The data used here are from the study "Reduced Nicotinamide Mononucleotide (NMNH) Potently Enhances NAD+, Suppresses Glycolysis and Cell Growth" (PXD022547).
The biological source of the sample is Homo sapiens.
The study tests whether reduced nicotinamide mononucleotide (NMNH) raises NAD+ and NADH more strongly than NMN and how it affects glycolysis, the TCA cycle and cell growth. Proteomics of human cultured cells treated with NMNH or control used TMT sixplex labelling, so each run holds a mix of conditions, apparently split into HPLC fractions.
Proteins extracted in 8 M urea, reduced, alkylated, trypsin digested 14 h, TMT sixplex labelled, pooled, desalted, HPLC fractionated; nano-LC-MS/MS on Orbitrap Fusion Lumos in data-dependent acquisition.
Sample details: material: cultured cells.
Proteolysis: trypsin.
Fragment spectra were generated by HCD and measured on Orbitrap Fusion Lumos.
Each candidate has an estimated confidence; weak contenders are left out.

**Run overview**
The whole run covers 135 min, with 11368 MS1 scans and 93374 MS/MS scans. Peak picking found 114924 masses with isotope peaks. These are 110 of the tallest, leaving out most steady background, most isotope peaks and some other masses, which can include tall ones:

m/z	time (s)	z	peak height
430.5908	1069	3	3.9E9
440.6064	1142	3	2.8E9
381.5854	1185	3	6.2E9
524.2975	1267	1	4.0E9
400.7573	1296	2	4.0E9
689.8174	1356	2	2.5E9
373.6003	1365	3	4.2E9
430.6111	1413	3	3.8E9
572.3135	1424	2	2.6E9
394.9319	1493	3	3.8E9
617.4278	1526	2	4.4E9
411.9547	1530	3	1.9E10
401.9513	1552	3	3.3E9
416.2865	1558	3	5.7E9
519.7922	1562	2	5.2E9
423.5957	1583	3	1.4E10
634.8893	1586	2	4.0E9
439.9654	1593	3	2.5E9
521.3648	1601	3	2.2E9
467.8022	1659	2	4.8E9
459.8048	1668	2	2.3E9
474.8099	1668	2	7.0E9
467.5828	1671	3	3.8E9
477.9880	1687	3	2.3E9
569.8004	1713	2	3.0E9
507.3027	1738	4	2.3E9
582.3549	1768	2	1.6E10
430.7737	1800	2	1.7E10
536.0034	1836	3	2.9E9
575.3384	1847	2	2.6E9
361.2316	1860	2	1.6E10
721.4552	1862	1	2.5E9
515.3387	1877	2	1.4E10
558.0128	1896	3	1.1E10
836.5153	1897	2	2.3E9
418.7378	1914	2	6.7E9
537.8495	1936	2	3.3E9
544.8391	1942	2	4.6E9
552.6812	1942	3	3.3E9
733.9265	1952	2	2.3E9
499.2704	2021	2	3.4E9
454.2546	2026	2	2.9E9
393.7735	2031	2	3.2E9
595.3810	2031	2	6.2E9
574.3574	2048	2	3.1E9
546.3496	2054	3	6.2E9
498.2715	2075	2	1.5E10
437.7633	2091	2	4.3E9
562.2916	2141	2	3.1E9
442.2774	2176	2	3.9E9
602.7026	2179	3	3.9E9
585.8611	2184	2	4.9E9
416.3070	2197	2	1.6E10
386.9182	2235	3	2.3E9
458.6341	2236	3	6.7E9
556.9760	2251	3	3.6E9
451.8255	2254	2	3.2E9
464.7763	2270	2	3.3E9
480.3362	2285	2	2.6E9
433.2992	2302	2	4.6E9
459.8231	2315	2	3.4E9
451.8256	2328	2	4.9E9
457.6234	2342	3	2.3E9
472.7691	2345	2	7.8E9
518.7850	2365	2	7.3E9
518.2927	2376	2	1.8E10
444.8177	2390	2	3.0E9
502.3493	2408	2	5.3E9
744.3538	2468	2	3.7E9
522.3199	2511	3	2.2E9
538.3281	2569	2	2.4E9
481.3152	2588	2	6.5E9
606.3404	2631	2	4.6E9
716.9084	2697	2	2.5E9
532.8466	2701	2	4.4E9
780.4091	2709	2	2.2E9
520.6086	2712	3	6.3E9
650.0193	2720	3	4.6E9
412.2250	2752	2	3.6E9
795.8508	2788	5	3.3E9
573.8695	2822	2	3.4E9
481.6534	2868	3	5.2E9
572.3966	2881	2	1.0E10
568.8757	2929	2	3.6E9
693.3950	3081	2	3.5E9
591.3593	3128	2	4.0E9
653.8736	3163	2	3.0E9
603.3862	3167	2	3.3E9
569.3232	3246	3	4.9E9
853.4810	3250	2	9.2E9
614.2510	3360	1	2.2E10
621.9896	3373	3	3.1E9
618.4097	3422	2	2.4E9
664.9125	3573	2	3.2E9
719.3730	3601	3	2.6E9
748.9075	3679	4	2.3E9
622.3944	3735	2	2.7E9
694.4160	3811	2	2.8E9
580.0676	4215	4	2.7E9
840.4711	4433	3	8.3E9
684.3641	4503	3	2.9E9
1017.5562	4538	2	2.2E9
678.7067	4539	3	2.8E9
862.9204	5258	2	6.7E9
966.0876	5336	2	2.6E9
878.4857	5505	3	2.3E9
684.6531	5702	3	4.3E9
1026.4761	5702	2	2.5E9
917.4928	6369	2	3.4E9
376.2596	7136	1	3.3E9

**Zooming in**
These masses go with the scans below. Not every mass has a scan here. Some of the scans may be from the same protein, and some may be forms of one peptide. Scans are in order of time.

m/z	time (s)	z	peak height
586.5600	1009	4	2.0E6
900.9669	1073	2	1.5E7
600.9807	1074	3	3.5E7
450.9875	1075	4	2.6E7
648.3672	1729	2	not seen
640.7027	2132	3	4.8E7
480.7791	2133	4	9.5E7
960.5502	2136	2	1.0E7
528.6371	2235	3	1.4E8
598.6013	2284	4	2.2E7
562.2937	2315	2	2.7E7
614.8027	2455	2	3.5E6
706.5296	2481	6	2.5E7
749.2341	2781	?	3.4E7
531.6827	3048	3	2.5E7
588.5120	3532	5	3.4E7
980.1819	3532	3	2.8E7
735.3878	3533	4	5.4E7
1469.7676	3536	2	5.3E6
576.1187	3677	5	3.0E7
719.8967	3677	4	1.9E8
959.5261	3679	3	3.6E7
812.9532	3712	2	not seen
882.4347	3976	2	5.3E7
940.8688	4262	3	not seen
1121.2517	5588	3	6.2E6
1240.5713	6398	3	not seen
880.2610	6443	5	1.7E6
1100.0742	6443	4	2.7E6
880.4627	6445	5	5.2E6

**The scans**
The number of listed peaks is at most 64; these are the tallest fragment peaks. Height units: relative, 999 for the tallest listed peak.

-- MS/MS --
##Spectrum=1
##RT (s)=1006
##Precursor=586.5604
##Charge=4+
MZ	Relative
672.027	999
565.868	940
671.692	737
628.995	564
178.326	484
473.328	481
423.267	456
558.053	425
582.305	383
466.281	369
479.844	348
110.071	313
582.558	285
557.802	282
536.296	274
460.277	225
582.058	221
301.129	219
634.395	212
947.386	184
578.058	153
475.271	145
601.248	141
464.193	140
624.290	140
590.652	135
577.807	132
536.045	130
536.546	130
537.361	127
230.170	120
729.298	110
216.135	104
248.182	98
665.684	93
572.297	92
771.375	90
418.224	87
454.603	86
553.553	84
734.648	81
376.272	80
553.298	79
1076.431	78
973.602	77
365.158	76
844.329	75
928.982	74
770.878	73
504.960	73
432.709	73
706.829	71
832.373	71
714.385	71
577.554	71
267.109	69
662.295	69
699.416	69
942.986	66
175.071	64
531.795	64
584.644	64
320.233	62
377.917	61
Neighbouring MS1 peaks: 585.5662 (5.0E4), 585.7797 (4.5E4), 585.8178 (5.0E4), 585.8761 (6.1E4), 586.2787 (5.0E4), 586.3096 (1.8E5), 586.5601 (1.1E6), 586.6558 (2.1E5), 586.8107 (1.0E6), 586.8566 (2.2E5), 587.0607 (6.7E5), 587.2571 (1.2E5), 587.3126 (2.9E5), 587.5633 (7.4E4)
Putative IDs: not identified

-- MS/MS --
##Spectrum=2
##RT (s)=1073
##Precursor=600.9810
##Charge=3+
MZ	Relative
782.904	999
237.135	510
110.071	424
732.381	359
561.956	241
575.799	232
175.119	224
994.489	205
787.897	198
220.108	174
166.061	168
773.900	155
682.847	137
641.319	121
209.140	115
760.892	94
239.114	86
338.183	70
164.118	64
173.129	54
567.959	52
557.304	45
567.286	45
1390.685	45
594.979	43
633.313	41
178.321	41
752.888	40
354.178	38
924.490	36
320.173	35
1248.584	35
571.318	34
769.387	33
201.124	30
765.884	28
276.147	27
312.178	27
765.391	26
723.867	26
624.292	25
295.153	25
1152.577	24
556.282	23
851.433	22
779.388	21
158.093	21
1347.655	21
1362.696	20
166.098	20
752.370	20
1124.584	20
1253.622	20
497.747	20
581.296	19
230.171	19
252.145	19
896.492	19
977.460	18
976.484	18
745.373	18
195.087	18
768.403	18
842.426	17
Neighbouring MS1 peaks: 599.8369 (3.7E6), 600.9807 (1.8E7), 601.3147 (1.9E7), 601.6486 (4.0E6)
Putative IDs:
- VHTVVDRPQQPMTHR (near certain)
Protein: BAG family molecular chaperone regulator 3 (BAG3, O95817)
Assigned peaks: 110.071 Imm-H | 158.093 y1-NH3 | 173.129 int(TV-CO) | 175.119 y1 | 201.124 int(TV) | 209.140 a2 | 237.135 b2 | 239.114 int(HT) | 295.153 y2-NH3 | 312.178 y2 | 320.173 b3-H2O | 338.183 b3 | 354.178 int(PQQ) | 497.747 y8^2+ | 567.286 y9-NH3^2+ | 567.959 y14^3+ | 575.799 y9^2+ | 594.979 prec-H2O^3+ | 624.292 y5-NH3 | 633.313 y10^2+ | 641.319 y5 | 682.847 y11^2+ | 723.867 y12-NH3^2+ | 732.381 y12^2+ | 773.900 y13-H2O^2+ | 782.904 y13^2+ | 842.426 y14-H2O^2+ | 851.433 y14^2+ | 976.484 y8-H2O | 977.460 y8-NH3 | 994.489 y8 | 1248.584 y10-NH3 | 1347.655 y11-NH3

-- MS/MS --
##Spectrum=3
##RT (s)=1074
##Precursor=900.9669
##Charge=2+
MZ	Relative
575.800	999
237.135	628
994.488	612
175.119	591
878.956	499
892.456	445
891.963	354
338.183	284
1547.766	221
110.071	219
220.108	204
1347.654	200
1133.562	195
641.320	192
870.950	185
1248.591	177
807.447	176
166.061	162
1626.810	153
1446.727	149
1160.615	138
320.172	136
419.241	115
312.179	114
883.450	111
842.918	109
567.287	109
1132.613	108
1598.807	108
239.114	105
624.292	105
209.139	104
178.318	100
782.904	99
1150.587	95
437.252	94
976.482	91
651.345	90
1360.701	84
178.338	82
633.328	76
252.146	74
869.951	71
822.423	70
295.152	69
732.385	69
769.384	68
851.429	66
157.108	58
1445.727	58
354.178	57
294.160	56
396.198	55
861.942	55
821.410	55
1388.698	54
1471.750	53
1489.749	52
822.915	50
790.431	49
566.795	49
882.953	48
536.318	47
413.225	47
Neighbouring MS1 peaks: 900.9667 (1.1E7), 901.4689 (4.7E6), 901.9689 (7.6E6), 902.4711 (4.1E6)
Same neutral mass as scan 2, at another charge and at about the same time. The peaks in common include that scan's y1, y2, y5, y8, y9^2+, y12^2+, y13^2+ and y14^2+.
Putative IDs:
- VHTVVDRPQQPMTHR (near certain)
Protein: BAG family molecular chaperone regulator 3 (BAG3, O95817)
Assigned peaks: 110.071 Imm-H | 157.108 y1-H2O | 175.119 y1 | 209.139 a2 | 237.135 b2 | 239.114 int(HT) | 295.152 y2-NH3 | 312.179 y2 | 320.172 b3-H2O | 338.183 b3 | 354.178 int(PQQ) | 396.198 y3-NH3 | 413.225 y3 | 419.241 b4-H2O | 437.252 b4 | 536.318 b5 | 566.795 y9-H2O^2+ | 567.287 y9-NH3^2+ | 575.800 y9^2+ | 624.292 y5-NH3 | 633.328 b6-H2O | 641.320 y5 | 651.345 b6 | 732.385 y12^2+ | 769.384 y6 | 782.904 y13^2+ | 790.431 b7-NH3 | 807.447 b7 | 842.918 y14-NH3^2+ | 851.429 y14^2+ | 891.963 prec-H2O^2+ | 892.456 prec-NH3^2+ | 976.482 y8-H2O | 994.488 y8 | 1133.562 y9-NH3 | 1150.587 y9 | 1160.615 b10 | 1248.591 y10-NH3 | 1347.654 y11-NH3 | 1388.698 b12 | 1445.727 y12-H2O | 1446.727 y12-NH3 | 1471.750 b13-H2O | 1489.749 b13 | 1547.766 y13-NH3 | 1626.810 b14

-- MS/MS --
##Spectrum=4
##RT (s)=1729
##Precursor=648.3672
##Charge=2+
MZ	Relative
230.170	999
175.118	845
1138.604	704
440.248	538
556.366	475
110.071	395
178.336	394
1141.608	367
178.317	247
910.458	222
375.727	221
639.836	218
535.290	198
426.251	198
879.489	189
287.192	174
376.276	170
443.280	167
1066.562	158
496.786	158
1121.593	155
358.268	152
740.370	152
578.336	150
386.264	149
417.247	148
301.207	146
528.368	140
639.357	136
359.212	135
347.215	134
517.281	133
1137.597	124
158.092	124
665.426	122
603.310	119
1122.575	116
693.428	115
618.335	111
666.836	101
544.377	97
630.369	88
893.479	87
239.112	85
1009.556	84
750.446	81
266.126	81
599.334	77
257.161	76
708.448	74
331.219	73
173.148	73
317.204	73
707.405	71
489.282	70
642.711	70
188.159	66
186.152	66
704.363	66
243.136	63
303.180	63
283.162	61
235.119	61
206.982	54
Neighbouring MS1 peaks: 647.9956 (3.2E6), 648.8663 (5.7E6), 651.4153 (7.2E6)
Putative IDs:
- [+229.1629]-GVGLHGELER (near certain)
Protein: Ufm1-specific protease 1 (UFSP1, Q6NVU6)
Assigned peaks: 110.071 Imm-H | 158.092 y1-NH3 | 175.118 y1 | 230.170 whole tag | 243.136 int(EL) | 287.192 b1 | 347.215 b5^2+ | 358.268 a2 | 375.727 b6^2+ | 386.264 b2 | 417.247 y3 | 440.248 b7^2+ | 443.280 b3 | 496.786 b8^2+ | 528.368 a4 | 556.366 b4 | 603.310 y5 | 639.357 prec-H2O^2+ | 665.426 a5 | 693.428 b5 | 740.370 y6 | 750.446 b6 | 879.489 b7 | 1009.556 y9

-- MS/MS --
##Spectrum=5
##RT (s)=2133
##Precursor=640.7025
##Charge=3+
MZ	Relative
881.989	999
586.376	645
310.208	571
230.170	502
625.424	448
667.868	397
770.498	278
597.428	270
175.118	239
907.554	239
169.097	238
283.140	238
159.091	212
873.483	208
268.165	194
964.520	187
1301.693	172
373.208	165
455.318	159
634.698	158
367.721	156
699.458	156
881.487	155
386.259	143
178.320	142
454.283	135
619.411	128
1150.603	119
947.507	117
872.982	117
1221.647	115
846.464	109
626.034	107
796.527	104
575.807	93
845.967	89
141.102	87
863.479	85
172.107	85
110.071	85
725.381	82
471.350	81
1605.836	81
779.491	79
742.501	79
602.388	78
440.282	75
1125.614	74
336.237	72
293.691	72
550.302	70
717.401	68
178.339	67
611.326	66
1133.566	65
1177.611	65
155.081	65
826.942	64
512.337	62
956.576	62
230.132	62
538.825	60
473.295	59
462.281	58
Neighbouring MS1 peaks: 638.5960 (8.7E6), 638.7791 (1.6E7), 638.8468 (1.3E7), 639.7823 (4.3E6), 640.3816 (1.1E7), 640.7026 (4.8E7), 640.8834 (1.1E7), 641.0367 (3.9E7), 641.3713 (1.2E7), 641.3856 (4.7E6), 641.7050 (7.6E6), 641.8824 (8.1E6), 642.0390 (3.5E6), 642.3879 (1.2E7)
Putative IDs:
- IK[+229.1629]DIAWTEDSK[+229.1629]R (near certain)
Protein: WD repeat-containing protein 1 (WDR1, O75083)
Assigned peaks: 159.091 Imm-W | 175.118 y1 | 230.170 whole tag | 293.691 b3^2+ | 310.208 y3^2+ | 367.721 y4^2+ | 471.350 b2 | 473.295 int(K[+229.1629]D) | 575.807 y7^2+ | 586.376 b3 | 602.388 y3-NH3 | 611.326 y8^2+ | 619.411 y3 | 634.698 prec-H2O^3+ | 667.868 y9^2+ | 699.458 b4 | 717.401 y4-NH3 | 725.381 y10^2+ | 742.501 a5 | 770.498 b5 | 863.479 y5 | 947.507 y6-NH3 | 956.576 b6 | 964.520 y6 | 1133.566 y7-NH3 | 1150.603 y7 | 1221.647 y8 | 1301.693 b9

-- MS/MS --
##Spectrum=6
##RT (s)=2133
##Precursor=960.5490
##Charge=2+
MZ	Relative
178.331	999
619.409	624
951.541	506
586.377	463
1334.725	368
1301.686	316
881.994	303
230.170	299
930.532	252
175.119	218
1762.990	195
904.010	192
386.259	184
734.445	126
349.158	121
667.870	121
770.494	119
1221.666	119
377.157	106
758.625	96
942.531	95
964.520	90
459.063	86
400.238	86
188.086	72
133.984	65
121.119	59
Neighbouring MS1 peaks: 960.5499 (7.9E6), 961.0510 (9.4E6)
Same neutral mass as scan 5, at another charge and at about the same time. Shared peaks include scan 5's b3, b5, b9, y1, y3, y6, y8 and y9^2+.
Putative IDs:
- IK[+229.1629]DIAWTEDSK[+229.1629]R (near certain)
Protein: WD repeat-containing protein 1 (WDR1, O75083)
Assigned peaks: 175.119 y1 | 230.170 whole tag | 586.377 b3 | 619.409 y3 | 667.870 y9^2+ | 734.445 y4 | 770.494 b5 | 904.010 y11^2+ | 951.541 prec-H2O^2+ | 964.520 y6 | 1221.666 y8 | 1301.686 b9 | 1334.725 y9

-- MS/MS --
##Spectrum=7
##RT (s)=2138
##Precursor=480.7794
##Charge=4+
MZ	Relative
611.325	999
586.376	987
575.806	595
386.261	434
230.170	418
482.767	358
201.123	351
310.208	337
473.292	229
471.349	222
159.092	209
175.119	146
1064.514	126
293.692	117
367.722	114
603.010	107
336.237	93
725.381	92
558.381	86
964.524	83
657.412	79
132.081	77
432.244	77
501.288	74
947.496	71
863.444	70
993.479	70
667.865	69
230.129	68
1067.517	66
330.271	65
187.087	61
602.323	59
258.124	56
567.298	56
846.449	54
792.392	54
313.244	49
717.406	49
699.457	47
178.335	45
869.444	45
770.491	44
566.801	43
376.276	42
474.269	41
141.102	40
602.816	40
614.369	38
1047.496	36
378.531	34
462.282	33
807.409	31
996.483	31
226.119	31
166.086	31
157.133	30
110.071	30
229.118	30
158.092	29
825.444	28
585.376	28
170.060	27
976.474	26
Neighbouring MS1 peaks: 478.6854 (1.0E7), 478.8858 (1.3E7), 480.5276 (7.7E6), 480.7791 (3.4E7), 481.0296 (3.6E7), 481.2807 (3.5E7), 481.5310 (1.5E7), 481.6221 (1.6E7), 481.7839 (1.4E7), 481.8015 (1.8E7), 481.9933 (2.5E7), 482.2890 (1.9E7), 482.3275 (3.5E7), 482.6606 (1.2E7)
Same neutral mass as scan 5, in a different charge state and at about the same time. Recurring here: scan 5's y1, y3^2+, y4^2+, y6, y7^2+, y8^2+, y9^2+ and y10^2+.
Putative IDs:
- IK[+229.1629]DIAWTEDSK[+229.1629]R (near certain)
Protein: WD repeat-containing protein 1 (WDR1, O75083)
Assigned peaks: 158.092 y1-NH3 | 159.092 Imm-W | 175.119 y1 | 201.123 int(DI-CO) | 229.118 int(DI) | 230.129 int(AW-CO) | 230.170 whole tag | 258.124 int(AW) | 293.692 b3^2+ | 310.208 y3^2+ | 367.722 y4^2+ | 432.244 y5^2+ | 471.349 b2 | 473.292 int(K[+229.1629]D) | 482.767 y6^2+ | 558.381 a3 | 566.801 y7-H2O^2+ | 567.298 y7-NH3^2+ | 575.806 y7^2+ | 586.376 b3 | 602.323 y8-H2O^2+ | 602.816 y8-NH3^2+ | 603.010 y11^3+ | 611.325 y8^2+ | 657.412 int(K[+229.1629]DIA) | 667.865 y9^2+ | 699.457 b4 | 717.406 y4-NH3 | 725.381 y10^2+ | 770.491 b5 | 846.449 y5-NH3 | 947.496 y6-NH3 | 964.524 y6

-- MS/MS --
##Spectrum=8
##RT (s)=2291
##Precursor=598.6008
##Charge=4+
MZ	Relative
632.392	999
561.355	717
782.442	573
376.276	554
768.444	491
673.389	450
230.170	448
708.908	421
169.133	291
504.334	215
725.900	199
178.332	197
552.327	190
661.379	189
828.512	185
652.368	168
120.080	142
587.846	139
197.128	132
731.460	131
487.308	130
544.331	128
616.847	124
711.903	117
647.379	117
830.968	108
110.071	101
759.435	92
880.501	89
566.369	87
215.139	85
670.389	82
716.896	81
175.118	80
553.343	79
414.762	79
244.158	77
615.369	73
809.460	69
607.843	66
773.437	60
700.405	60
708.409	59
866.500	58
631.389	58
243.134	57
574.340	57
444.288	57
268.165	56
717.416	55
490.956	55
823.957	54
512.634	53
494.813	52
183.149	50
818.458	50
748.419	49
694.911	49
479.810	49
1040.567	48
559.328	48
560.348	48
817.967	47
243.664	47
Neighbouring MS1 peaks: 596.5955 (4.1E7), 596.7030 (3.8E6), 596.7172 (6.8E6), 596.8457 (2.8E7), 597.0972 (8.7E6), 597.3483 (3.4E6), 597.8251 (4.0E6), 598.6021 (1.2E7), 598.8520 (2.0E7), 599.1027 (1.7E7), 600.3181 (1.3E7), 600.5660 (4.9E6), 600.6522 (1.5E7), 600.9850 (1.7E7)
Putative IDs:
- IESEK[+229.1629]GK[+229.1629]DAFPVAGQK[+229.1629] (near certain)
Protein: UV excision repair protein RAD23 homolog B (RAD23B, P54727)
Assigned peaks: 120.080 Imm-F | 169.133 int(PV-CO) | 197.128 int(PV) | 215.139 a2 | 230.170 whole tag | 243.134 b2 | 244.158 y2-NH3^2+ | 268.165 int(PVA) | 376.276 y1 | 414.762 y6^2+ | 487.308 y2-NH3 | 504.334 y2 | 544.331 y3-NH3 | 561.355 y3 | 574.340 int(SEK[+229.1629]) | 615.369 y4-NH3 | 632.392 y4 | 673.389 b8^2+ | 708.908 b9^2+ | 731.460 y5 | 773.437 b10-H2O^2+ | 782.442 b10^2+ | 828.512 y6 | 830.968 b11^2+ | 880.501 b12^2+

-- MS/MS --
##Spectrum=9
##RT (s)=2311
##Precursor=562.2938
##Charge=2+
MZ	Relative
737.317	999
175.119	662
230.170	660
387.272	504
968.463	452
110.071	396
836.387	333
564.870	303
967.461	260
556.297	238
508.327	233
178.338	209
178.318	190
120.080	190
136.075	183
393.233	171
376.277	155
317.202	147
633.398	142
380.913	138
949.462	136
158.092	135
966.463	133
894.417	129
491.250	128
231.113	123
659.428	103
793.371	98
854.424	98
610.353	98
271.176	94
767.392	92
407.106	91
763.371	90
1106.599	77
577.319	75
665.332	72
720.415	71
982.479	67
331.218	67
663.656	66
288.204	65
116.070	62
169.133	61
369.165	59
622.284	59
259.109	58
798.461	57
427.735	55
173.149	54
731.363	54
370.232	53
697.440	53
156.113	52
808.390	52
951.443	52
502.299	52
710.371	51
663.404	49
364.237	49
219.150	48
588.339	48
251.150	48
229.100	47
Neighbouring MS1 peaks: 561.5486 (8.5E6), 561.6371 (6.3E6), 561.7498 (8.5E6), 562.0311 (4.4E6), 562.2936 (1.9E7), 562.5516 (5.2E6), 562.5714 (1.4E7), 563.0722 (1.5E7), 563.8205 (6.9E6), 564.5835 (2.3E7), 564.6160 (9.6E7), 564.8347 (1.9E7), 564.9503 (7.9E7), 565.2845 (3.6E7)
Putative IDs:
- [+229.1629]-TC[+57.0215]MDVLR (near certain)
Protein: Kinesin-like protein KIF23 (KIF23, Q02241)
Assigned peaks: 158.092 y1-NH3 | 175.119 y1 | 230.170 whole tag | 271.176 y2-NH3 | 288.204 y2 | 331.218 b1 | 387.272 y3 | 407.106 int(C[+57.0215]MD) | 491.250 b2 | 502.299 y4 | 622.284 b3 | 737.317 b4 | 793.371 y6 | 808.390 a5 | 836.387 b5 | 949.462 b6

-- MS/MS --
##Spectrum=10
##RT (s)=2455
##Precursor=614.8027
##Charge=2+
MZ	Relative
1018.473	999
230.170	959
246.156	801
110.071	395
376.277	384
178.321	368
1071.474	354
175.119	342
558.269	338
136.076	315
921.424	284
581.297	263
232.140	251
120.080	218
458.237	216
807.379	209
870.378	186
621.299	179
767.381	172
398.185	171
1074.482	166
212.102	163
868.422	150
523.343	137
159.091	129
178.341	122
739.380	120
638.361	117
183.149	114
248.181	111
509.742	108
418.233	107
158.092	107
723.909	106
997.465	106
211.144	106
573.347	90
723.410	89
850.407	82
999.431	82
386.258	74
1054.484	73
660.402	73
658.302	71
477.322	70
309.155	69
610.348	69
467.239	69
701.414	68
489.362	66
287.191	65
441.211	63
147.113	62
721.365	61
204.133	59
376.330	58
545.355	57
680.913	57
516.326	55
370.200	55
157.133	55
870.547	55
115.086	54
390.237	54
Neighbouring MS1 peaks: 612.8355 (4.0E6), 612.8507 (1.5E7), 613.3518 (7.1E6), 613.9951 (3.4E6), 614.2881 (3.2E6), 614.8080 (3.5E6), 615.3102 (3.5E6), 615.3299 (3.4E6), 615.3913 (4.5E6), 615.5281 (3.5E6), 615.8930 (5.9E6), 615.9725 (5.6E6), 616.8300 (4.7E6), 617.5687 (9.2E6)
Putative IDs:
- [+229.1629]-GMYWTEGR (near certain)
Protein: Kinesin-like protein KIF23 (KIF23, Q02241)
Assigned peaks: 136.076 Imm-Y | 158.092 y1-NH3 | 159.091 Imm-W | 175.119 y1 | 230.170 whole tag | 232.140 y2 | 287.191 b1 | 390.237 a2 | 418.233 b2 | 581.297 b3 | 739.380 a4 | 767.381 b4 | 850.407 b5-H2O | 868.422 b5 | 997.465 b6 | 1054.484 b7

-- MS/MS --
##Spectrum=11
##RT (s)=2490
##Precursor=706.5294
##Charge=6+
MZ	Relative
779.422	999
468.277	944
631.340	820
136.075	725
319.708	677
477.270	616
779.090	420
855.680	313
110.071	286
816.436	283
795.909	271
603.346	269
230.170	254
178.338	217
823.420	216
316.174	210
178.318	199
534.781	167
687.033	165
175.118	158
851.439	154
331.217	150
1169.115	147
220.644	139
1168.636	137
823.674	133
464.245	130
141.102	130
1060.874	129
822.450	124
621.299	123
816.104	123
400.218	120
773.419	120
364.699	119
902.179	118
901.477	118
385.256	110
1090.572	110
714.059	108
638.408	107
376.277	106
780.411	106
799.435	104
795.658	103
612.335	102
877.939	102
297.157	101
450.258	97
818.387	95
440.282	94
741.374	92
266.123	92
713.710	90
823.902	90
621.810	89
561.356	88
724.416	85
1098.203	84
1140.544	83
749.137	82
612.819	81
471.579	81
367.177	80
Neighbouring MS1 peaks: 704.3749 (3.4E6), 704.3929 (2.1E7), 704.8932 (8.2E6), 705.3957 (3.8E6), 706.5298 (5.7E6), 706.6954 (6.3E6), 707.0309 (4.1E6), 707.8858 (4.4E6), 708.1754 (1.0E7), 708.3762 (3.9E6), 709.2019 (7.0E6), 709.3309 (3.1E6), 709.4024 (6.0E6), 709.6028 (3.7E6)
Putative IDs:
- [+229.1629]-THYPAQQGEYQTHQPVYHK[+229.1629]IQGDDWEPRPLR at M+1 (near certain)
Protein: BAG family molecular chaperone regulator 3 (BAG3, O95817)
Assigned peaks: 110.071 Imm-H | 136.075 Imm-Y | 175.118 y1 | 230.170 whole tag | 266.123 int(HQ) | 297.157 int(PAQ) | 316.174 b3^2+ | 319.708 y5^2+ | 331.217 b1 | 364.699 b4^2+ | 385.256 y3 | 400.218 b5^2+ | 440.282 a2 | 450.258 b2-H2O | 464.245 b6^2+ | 468.277 b2 | 477.270 y7^2+ | 534.781 y8^2+ | 603.346 a3 | 621.299 b9^2+ | 631.340 b3 | 638.408 y5 | 713.710 y15^3+ | 741.374 y12^2+ | 779.090 y17^3+ | 779.422 y17^3+ 13C | 799.435 b5

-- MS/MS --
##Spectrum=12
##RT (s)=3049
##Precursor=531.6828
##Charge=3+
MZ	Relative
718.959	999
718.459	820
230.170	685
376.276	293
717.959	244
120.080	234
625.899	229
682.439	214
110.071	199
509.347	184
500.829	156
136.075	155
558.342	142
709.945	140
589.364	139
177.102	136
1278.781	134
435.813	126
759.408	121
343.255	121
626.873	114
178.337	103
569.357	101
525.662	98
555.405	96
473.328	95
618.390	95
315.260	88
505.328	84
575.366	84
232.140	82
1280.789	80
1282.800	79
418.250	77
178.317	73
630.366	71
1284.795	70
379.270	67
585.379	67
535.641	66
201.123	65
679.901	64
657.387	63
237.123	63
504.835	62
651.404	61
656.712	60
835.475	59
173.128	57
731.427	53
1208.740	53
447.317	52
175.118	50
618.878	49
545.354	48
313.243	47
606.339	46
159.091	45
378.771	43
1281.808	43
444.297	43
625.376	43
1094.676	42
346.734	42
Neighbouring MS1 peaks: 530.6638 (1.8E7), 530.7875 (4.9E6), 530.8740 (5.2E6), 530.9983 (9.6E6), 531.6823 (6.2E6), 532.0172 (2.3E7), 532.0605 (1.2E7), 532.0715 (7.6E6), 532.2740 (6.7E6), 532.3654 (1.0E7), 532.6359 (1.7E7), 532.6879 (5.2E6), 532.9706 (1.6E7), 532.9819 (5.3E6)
Putative IDs:
- [+229.1629]-LIEK[+229.1629]FQK[+229.1629] (near certain)
Protein: Serine/threonine-protein kinase 26 (STK26, Q9P289)
Assigned peaks: 120.080 Imm-F | 230.170 whole tag | 315.260 a1 | 343.255 b1 | 376.276 y1 | 504.835 y4^2+ | 545.354 b5^2+ | 569.357 y5^2+ | 585.379 b3 | 625.899 y6^2+ | 651.404 y3

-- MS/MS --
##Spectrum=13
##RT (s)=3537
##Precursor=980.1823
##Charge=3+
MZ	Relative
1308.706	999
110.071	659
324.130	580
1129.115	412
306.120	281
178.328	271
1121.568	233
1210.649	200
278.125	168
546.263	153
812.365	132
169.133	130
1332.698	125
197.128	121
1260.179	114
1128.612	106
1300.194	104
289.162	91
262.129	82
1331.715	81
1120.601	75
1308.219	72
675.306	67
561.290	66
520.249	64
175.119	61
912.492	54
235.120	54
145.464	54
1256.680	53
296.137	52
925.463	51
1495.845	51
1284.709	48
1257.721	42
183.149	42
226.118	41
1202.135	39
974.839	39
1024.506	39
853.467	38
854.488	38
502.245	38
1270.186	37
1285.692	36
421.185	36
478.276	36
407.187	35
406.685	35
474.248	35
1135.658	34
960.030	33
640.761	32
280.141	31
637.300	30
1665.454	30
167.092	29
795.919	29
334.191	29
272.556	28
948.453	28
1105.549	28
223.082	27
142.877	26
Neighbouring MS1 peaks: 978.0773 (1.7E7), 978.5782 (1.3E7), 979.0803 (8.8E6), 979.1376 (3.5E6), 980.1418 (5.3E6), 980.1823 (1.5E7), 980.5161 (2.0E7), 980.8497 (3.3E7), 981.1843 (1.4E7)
Putative IDs:
- EGHPVYPQLRPGYIPIPVLHEGAENR (near certain)
Protein: BAG family molecular chaperone regulator 3 (BAG3, O95817)
Assigned peaks: 110.071 Imm-H | 169.133 int(PV-CO) | 175.119 y1 | 197.128 int(PV) | 226.118 int(PQ) | 235.120 int(HP) | 289.162 y2 | 296.137 a3 | 306.120 b3-H2O | 324.130 b3 | 406.685 y7^2+ | 407.187 y7^2+ 13C | 421.185 b4 | 474.248 int(RPGY) | 502.245 b5-H2O | 520.249 b5 | 546.263 y5 | 561.290 y10^2+ | 675.306 y6 | 795.919 b14-NH3^2+ | 812.365 y7 | 925.463 y8 | 1024.506 y9 | 1121.568 y10 | 1128.612 y20^2+ | 1308.219 y23^2+ | 1331.715 y12

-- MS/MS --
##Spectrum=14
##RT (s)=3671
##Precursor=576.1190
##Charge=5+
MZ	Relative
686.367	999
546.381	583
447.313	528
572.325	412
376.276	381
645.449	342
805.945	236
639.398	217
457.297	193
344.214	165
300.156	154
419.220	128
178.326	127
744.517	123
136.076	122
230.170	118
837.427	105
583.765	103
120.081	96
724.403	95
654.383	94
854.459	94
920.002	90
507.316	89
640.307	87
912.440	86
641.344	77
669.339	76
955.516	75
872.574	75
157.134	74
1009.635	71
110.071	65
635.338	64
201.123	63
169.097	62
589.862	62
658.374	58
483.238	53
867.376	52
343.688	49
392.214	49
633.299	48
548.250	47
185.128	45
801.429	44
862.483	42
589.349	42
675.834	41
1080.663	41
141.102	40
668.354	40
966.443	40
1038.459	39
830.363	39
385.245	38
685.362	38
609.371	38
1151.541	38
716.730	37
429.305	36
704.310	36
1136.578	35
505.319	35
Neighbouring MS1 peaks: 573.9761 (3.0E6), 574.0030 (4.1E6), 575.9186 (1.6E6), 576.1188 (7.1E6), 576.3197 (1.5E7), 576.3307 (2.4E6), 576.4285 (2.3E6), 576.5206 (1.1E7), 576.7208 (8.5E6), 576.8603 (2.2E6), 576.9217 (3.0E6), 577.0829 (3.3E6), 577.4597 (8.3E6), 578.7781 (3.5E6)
Putative IDs:
- [+229.1629]-NIDNPALADIYTEHAHQVVVAK[+229.1629] (near certain)
Protein: WD repeat-containing protein 1 (WDR1, O75083)
Assigned peaks: 110.071 Imm-H | 136.076 Imm-Y | 141.102 int(PA-CO) | 157.134 int(AL-CO) | 169.097 int(PA) | 185.128 int(AL) | 230.170 whole tag | 300.156 int(LAD) | 344.214 b1 | 376.276 y1 | 429.305 a2 | 447.313 y2 | 457.297 b2 | 505.319 y7^2+ | 546.381 y3 | 572.325 b3 | 609.371 y9^2+ | 645.449 y4 | 658.374 a4 | 668.354 b4-H2O | 669.339 b4-NH3 | 686.367 b4 | 744.517 y5 | 805.945 y12^2+ | 837.427 b6-NH3 | 854.459 b6 | 862.483 y13^2+ | 872.574 y6 | 920.002 y14^2+ | 955.516 y15^2+ | 1009.635 y7 | 1080.663 y8 | 1136.578 b9-NH3

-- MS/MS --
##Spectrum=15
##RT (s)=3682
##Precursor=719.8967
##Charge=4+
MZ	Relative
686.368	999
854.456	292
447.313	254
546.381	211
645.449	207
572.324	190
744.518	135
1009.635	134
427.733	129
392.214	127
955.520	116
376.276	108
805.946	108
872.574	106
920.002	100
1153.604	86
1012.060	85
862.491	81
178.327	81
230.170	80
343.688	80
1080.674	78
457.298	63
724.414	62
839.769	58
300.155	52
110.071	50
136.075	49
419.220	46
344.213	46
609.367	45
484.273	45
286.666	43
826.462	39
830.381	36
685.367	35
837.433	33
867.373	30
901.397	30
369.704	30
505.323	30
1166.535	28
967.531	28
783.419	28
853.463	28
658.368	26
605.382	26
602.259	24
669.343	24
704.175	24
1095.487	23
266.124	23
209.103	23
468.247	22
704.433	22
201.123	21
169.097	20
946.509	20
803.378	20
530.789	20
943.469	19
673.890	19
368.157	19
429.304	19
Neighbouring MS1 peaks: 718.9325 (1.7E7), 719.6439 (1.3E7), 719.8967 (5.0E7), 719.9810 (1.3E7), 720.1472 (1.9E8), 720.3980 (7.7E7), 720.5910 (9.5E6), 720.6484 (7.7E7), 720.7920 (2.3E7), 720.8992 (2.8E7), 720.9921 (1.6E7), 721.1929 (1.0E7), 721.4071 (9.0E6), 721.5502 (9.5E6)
The same neutral mass as scan 14, in a different charge state and at about the same time. The peaks in common include scan 14's y7, y7^2+, y8, y9^2+, y12^2+, y13^2+, y14^2+ and y15^2+.
Putative IDs:
- [+229.1629]-NIDNPALADIYTEHAHQVVVAK[+229.1629] (near certain)
Protein: WD repeat-containing protein 1 (WDR1, O75083)
Assigned peaks: 110.071 Imm-H | 136.075 Imm-Y | 169.097 int(PA) | 209.103 int(HA) | 230.170 whole tag | 266.124 int(HQ) | 300.155 int(LAD) | 344.213 b1 | 368.157 int(TEH) | 376.276 y1 | 429.304 a2 | 447.313 y2 | 457.298 b2 | 468.247 int(PALAD) | 505.323 y7^2+ | 546.381 y3 | 572.324 b3 | 609.367 y9^2+ | 645.449 y4 | 658.368 a4 | 669.343 b4-NH3 | 673.890 y10^2+ | 686.368 b4 | 724.414 y11^2+ | 744.518 y5 | 783.419 b5 | 805.946 y12^2+ | 826.462 a6 | 837.433 b6-NH3 | 854.456 b6 | 862.491 y13^2+ | 872.574 y6 | 920.002 y14^2+ | 946.509 y15-H2O^2+ | 955.520 y15^2+ | 1009.635 y7 | 1012.060 y16^2+ | 1080.674 y8 | 1153.604 b9

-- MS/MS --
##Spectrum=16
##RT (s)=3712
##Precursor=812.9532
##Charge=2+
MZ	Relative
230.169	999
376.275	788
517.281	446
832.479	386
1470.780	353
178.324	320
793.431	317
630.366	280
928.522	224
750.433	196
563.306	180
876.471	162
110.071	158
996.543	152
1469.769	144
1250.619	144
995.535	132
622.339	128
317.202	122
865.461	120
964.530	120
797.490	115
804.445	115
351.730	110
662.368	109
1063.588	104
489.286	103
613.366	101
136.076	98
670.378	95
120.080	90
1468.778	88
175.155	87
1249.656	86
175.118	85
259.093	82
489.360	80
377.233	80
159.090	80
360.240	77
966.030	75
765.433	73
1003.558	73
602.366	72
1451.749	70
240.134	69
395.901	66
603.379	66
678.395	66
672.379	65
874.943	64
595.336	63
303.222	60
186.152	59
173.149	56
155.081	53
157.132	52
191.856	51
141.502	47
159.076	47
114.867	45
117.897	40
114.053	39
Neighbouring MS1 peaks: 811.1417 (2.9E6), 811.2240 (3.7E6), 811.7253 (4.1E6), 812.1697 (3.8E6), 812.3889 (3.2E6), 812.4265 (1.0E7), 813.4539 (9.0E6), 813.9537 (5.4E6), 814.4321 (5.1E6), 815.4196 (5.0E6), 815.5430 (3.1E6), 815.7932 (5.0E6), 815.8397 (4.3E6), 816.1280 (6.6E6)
Putative IDs:
- [+229.1629]-SAEIYPIMDK[+229.1629] (near certain)
Protein: Caspase-1 (CASP1, P29466)
Assigned peaks: 136.076 Imm-Y | 230.169 whole tag | 317.202 b1 | 360.240 a2 | 376.275 y1 | 489.286 a3 | 517.281 b3 | 602.366 a4 | 622.339 y3 | 630.366 b4 | 765.433 a5 | 793.431 b5 | 804.445 prec-NH3^2+ | 832.479 y5 | 995.535 y6 | 996.543 y6 13C | 1003.558 b7

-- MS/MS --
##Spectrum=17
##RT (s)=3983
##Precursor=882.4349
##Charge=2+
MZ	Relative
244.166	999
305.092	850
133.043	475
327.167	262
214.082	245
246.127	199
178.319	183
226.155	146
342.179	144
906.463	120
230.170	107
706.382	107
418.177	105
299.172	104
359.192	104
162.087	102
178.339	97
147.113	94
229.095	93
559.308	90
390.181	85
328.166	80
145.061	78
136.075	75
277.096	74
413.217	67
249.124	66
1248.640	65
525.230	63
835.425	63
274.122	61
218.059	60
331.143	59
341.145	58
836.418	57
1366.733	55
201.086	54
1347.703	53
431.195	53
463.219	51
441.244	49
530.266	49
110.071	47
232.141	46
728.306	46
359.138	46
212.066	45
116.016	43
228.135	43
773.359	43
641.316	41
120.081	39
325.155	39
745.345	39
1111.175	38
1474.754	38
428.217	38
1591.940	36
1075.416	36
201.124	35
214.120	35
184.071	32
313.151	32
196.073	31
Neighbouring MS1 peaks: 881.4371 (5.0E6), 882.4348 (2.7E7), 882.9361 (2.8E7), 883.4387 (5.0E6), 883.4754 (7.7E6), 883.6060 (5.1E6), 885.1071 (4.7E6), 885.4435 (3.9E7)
Putative IDs: unidentified

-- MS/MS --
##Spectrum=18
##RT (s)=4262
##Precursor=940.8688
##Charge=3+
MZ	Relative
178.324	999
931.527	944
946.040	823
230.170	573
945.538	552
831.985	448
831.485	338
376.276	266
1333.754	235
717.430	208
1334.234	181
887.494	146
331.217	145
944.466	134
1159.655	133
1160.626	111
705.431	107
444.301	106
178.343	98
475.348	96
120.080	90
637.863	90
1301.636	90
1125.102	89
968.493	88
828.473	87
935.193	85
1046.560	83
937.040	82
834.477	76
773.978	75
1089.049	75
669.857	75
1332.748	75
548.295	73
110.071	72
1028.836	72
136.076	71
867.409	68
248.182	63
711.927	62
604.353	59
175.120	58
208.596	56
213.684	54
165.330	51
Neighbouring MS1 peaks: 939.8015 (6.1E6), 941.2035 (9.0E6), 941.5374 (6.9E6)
Putative IDs:
- [+229.1629]-TLQQQTFK[+229.1629]IDIDPEETVK[+229.1629] (near certain)
Protein: UV excision repair protein RAD23 homolog B (RAD23B, P54727)
Assigned peaks: 120.080 Imm-F | 230.170 whole tag | 331.217 b1 | 376.276 y1 | 444.301 b2 | 475.348 y2 | 705.431 y4 | 717.430 b8^2+ | 773.978 b9^2+ | 828.473 b5 | 831.485 b10^2+ | 831.985 b10^2+ 13C | 834.477 y5 | 931.527 y6 | 935.193 prec-NH3^3+ | 937.040 b12-NH3^2+ | 945.538 b12^2+ | 946.040 b12^2+ 13C | 1046.560 y7 | 1159.655 y8

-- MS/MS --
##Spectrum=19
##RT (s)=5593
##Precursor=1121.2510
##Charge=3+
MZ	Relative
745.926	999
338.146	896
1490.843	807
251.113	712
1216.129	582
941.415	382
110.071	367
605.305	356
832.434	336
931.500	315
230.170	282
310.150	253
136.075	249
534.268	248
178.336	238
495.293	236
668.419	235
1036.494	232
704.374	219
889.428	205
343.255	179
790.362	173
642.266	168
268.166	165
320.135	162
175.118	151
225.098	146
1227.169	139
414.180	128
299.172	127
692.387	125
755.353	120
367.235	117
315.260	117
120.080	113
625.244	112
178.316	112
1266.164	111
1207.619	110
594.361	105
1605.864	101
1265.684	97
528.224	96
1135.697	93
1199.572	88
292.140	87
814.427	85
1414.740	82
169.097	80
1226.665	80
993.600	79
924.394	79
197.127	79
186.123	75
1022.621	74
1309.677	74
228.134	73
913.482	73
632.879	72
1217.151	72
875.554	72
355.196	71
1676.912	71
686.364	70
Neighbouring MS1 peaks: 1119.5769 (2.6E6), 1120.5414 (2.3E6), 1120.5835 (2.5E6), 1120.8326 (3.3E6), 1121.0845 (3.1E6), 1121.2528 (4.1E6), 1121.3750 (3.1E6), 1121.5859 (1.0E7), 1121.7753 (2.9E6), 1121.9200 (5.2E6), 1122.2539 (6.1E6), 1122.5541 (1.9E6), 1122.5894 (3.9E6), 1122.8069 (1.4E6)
Putative IDs:
- [+42.0106]-AHSPVAVQVPGMQNNIADPEELFTK[+229.1629]LER (near certain)
Protein: Serine/threonine-protein kinase 26 (STK26, Q9P289)
Assigned peaks: 110.071 Imm-H | 120.080 Imm-F | 175.118 y1 | 197.127 int(PV) | 225.098 int(HS) | 228.134 int(VQ) | 230.170 whole tag | 251.113 b2 | 268.166 int(PVA) | 299.172 int(AVQ) | 310.150 a3 | 320.135 b3-H2O | 338.146 b3 | 355.196 int(SPVA) | 367.235 int(PVAV) | 414.180 int(PGMQ) | 495.293 int(PVAVQ) | 528.224 int(PGMQN) | 534.268 b5 | 594.361 int(PVAVQV) | 605.305 b6 | 632.879 y8^2+ | 642.266 int(PGMQNN) | 686.364 b7-H2O | 704.374 b7 | 745.926 y10^2+ | 814.427 b8-H2O | 832.434 b8 | 875.554 y5 | 913.482 b9-H2O | 931.500 b9 | 1022.621 y6 | 1135.697 y7 | 1207.619 y19-NH3^2+ | 1216.129 y19^2+ | 1414.740 y23^2+ | 1490.843 y10 | 1605.864 y11 | 1676.912 y12

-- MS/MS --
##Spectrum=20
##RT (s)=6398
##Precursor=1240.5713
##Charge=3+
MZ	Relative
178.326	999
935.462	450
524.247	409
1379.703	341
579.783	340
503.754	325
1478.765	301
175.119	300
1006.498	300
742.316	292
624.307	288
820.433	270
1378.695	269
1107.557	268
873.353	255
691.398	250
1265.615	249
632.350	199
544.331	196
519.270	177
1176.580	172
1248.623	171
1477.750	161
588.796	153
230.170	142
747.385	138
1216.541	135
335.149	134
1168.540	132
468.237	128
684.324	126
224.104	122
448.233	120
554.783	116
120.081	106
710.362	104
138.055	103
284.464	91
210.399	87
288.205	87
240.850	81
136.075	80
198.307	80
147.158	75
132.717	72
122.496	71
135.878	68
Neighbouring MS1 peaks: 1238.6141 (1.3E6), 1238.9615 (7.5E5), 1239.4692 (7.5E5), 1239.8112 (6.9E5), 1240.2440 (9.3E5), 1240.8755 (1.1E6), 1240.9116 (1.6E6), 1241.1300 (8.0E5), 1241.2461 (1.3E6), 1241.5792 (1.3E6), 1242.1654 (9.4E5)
Putative IDs:
- [+229.1629]-SNLFEDATSALVTGQSYEN[+0.9840]M[+15.9949]VTEIMSMGYER (toss-up)
- [+229.1629]-SNLFEDATSALVTGQ[+0.9840]SYENM[+15.9949]VTEIMSMGYER (long shot)
- [+229.1629]-SNLFEDATSALVTGQSYENM[+15.9949]VTEIMSMGYER at M+1 (long shot)
The extra dalton could be deamidation or an isotope peak.
Protein: UV excision repair protein RAD23 homolog B (RAD23B, P54727)
Assigned peaks (best match): 120.081 Imm-F | 136.075 Imm-Y | 175.119 y1 | 230.170 whole tag | 524.247 y4 | 544.331 b3 | 691.398 b4 | 742.316 y6 | 820.433 b5 | 873.353 y7 | 935.462 b6 | 1006.498 b7 | 1107.557 b8 | 1176.580 b9-H2O | 1216.541 y10 | 1265.615 b10 | 1378.695 b11 | 1379.703 b11 13C | 1477.750 b12

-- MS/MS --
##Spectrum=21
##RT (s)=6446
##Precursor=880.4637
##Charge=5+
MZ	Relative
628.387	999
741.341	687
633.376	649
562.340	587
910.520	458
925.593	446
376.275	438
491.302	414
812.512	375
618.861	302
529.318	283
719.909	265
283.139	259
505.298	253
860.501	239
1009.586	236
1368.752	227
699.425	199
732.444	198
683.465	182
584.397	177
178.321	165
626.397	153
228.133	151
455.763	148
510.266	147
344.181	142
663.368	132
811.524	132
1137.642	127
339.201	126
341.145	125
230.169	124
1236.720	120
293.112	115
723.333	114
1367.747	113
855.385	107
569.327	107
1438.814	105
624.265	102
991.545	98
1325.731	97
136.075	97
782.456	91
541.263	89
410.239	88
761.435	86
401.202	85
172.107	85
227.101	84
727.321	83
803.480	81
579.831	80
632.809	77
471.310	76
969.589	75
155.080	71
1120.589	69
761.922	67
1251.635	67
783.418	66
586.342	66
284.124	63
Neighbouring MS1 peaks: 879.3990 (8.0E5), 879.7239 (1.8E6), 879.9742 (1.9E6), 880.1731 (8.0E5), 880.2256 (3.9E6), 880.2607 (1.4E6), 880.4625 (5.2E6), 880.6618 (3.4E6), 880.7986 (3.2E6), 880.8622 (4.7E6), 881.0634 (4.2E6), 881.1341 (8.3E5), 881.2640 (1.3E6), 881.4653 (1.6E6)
Putative IDs:
- [+229.1629]-AIDVPGQVQVYELQPSNLEADQPLQAIMEMGAVAADK[+229.1629] at M+1 (very likely)
Protein: BAG family molecular chaperone regulator 3 (BAG3, O95817)
Assigned peaks: 136.075 Imm-Y | 155.080 int(PG) | 228.133 int(QV) | 230.169 whole tag | 283.139 int(PGQ) | 293.112 int(YE) | 339.201 int(LQP) | 341.145 int(DQP) | 376.275 y1 | 410.239 int(PLQA) | 491.302 y2 | 510.266 int(PGQVQ) | 529.318 b3 | 541.263 int(PSNLE) | 562.340 y3 | 628.387 b4 | 633.376 y4 | 732.444 y5 | 782.456 b6 | 803.480 y6 | 860.501 y7 | 910.520 b7 | 991.545 y8 | 1009.586 b8 | 1120.589 y9 | 1137.642 b9 | 1236.720 b10 | 1251.635 y10

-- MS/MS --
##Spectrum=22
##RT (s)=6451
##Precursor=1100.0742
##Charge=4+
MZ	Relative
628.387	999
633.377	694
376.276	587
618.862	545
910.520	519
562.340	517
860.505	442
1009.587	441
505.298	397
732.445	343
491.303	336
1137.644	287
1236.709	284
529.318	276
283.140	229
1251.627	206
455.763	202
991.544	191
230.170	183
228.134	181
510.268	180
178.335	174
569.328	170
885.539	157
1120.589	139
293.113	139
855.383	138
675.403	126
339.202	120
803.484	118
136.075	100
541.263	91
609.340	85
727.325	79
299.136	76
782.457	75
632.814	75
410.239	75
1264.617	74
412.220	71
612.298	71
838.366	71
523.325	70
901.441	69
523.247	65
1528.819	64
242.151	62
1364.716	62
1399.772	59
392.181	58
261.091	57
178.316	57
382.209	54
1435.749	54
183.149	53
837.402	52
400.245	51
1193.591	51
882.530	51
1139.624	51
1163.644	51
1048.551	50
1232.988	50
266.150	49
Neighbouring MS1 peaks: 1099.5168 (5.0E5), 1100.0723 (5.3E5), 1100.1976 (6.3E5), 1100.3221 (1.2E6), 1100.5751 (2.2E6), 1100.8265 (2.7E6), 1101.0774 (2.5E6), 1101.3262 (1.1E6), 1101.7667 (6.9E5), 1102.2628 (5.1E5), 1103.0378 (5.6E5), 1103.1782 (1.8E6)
Putative IDs:
- [+229.1629]-AIDVPGQVQVYELQPSNLEADQPLQAIMEMGAVAADK[+229.1629] (near certain)
Protein: BAG family molecular chaperone regulator 3 (BAG3, O95817)
Assigned peaks: 136.075 Imm-Y | 228.134 int(QV) | 230.170 whole tag | 242.151 int(LQ) | 261.091 int(ME) | 283.140 int(PGQ) | 293.113 int(YE) | 299.136 int(PSN) | 339.202 int(LQP) | 376.276 y1 | 382.209 int(VPGQ) | 392.181 int(VYE) | 410.239 int(PLQA) | 412.220 int(PSNL) | 491.303 y2 | 510.268 int(PGQVQ) | 523.325 int(PLQAI) | 529.318 b3 | 541.263 int(PSNLE) | 562.340 y3 | 609.340 int(PGQVQV) | 612.298 int(PSNLEA) | 628.387 b4 | 633.377 y4 | 732.445 y5 | 782.457 b6 | 803.484 y6 | 860.505 y7 | 882.530 a7 | 910.520 b7 | 991.544 y8 | 1009.587 b8 | 1120.589 y9 | 1137.644 b9 | 1236.709 b10 | 1251.627 y10 | 1364.716 y11 | 1399.772 b11 | 1435.749 y12 | 1528.819 b12

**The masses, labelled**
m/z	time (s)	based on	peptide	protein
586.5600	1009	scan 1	no label	-
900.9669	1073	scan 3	VHTVVDRPQQPMTHR	BAG3
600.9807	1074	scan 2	VHTVVDRPQQPMTHR	BAG3
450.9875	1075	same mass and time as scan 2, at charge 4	VHTVVDRPQQPMTHR	BAG3
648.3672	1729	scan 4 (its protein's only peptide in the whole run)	[+229.1629]-GVGLHGELER	UFSP1 (rests on one peptide)
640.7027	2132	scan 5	IK[+229.1629]DIAWTEDSK[+229.1629]R	WDR1
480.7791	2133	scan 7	IK[+229.1629]DIAWTEDSK[+229.1629]R	WDR1
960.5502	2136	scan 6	IK[+229.1629]DIAWTEDSK[+229.1629]R	WDR1
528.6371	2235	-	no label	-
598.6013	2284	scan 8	IESEK[+229.1629]GK[+229.1629]DAFPVAGQK[+229.1629]	RAD23B
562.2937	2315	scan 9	[+229.1629]-TC[+57.0215]MDVLR	KIF23
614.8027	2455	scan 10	[+229.1629]-GMYWTEGR	KIF23
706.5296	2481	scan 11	[+229.1629]-THYPAQQGEYQTHQPVYHK[+229.1629]IQGDDWEPRPLR at M+1	BAG3
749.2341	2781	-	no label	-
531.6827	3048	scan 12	[+229.1629]-LIEK[+229.1629]FQK[+229.1629]	STK26
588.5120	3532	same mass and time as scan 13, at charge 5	EGHPVYPQLRPGYIPIPVLHEGAENR	BAG3
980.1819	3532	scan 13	EGHPVYPQLRPGYIPIPVLHEGAENR	BAG3
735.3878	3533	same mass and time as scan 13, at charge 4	EGHPVYPQLRPGYIPIPVLHEGAENR	BAG3
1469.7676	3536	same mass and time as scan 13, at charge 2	EGHPVYPQLRPGYIPIPVLHEGAENR	BAG3
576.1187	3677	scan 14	[+229.1629]-NIDNPALADIYTEHAHQVVVAK[+229.1629]	WDR1
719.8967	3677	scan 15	[+229.1629]-NIDNPALADIYTEHAHQVVVAK[+229.1629]	WDR1
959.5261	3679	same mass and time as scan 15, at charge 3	[+229.1629]-NIDNPALADIYTEHAHQVVVAK[+229.1629]	WDR1
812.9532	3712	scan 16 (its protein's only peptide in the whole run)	[+229.1629]-SAEIYPIMDK[+229.1629]	CASP1 (rests on one peptide)
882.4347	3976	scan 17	no label	-
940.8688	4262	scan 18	[+229.1629]-TLQQQTFK[+229.1629]IDIDPEETVK[+229.1629]	RAD23B
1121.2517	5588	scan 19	[+42.0106]-AHSPVAVQVPGMQNNIADPEELFTK[+229.1629]LER	STK26
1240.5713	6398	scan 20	[+229.1629]-SNLFEDATSALVTGQSYEN[+0.9840]M[+15.9949]VTEIMSMGYER (uncertain)	RAD23B
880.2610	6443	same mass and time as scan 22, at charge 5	[+229.1629]-AIDVPGQVQVYELQPSNLEADQPLQAIMEMGAVAADK[+229.1629]	BAG3
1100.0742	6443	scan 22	[+229.1629]-AIDVPGQVQVYELQPSNLEADQPLQAIMEMGAVAADK[+229.1629]	BAG3
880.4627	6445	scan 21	[+229.1629]-AIDVPGQVQVYELQPSNLEADQPLQAIMEMGAVAADK[+229.1629] at M+1	BAG3

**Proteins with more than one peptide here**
- Scans 2, 3, 11, 13, 21 and 22: 4 peptides of BAG family molecular chaperone regulator 3 (BAG3, O95817). These scans cover residues 81-106, 231-261, 295-309 and 498-534 of its 575 residues.
- Scans 5, 6, 7, 14 and 15: 2 peptides of WD repeat-containing protein 1 (WDR1, O75083). These scans cover residues 44-65 and 105-116 of its 606 residues.
- Scans 8, 18 and 20: 3 peptides of UV excision repair protein RAD23 homolog B (RAD23B, P54727). These scans cover residues 7-24, 30-45 and 174-204 of its 409 residues.
- Scans 9 and 10: 2 peptides of Kinesin-like protein KIF23 (KIF23, Q02241). These scans cover residues 369-375 and 767-774 of its 960 residues.
- Scans 12 and 19: 2 peptides of Serine/threonine-protein kinase 26 (STK26, Q9P289). These scans cover residues 2-29 and 403-409 of its 416 residues.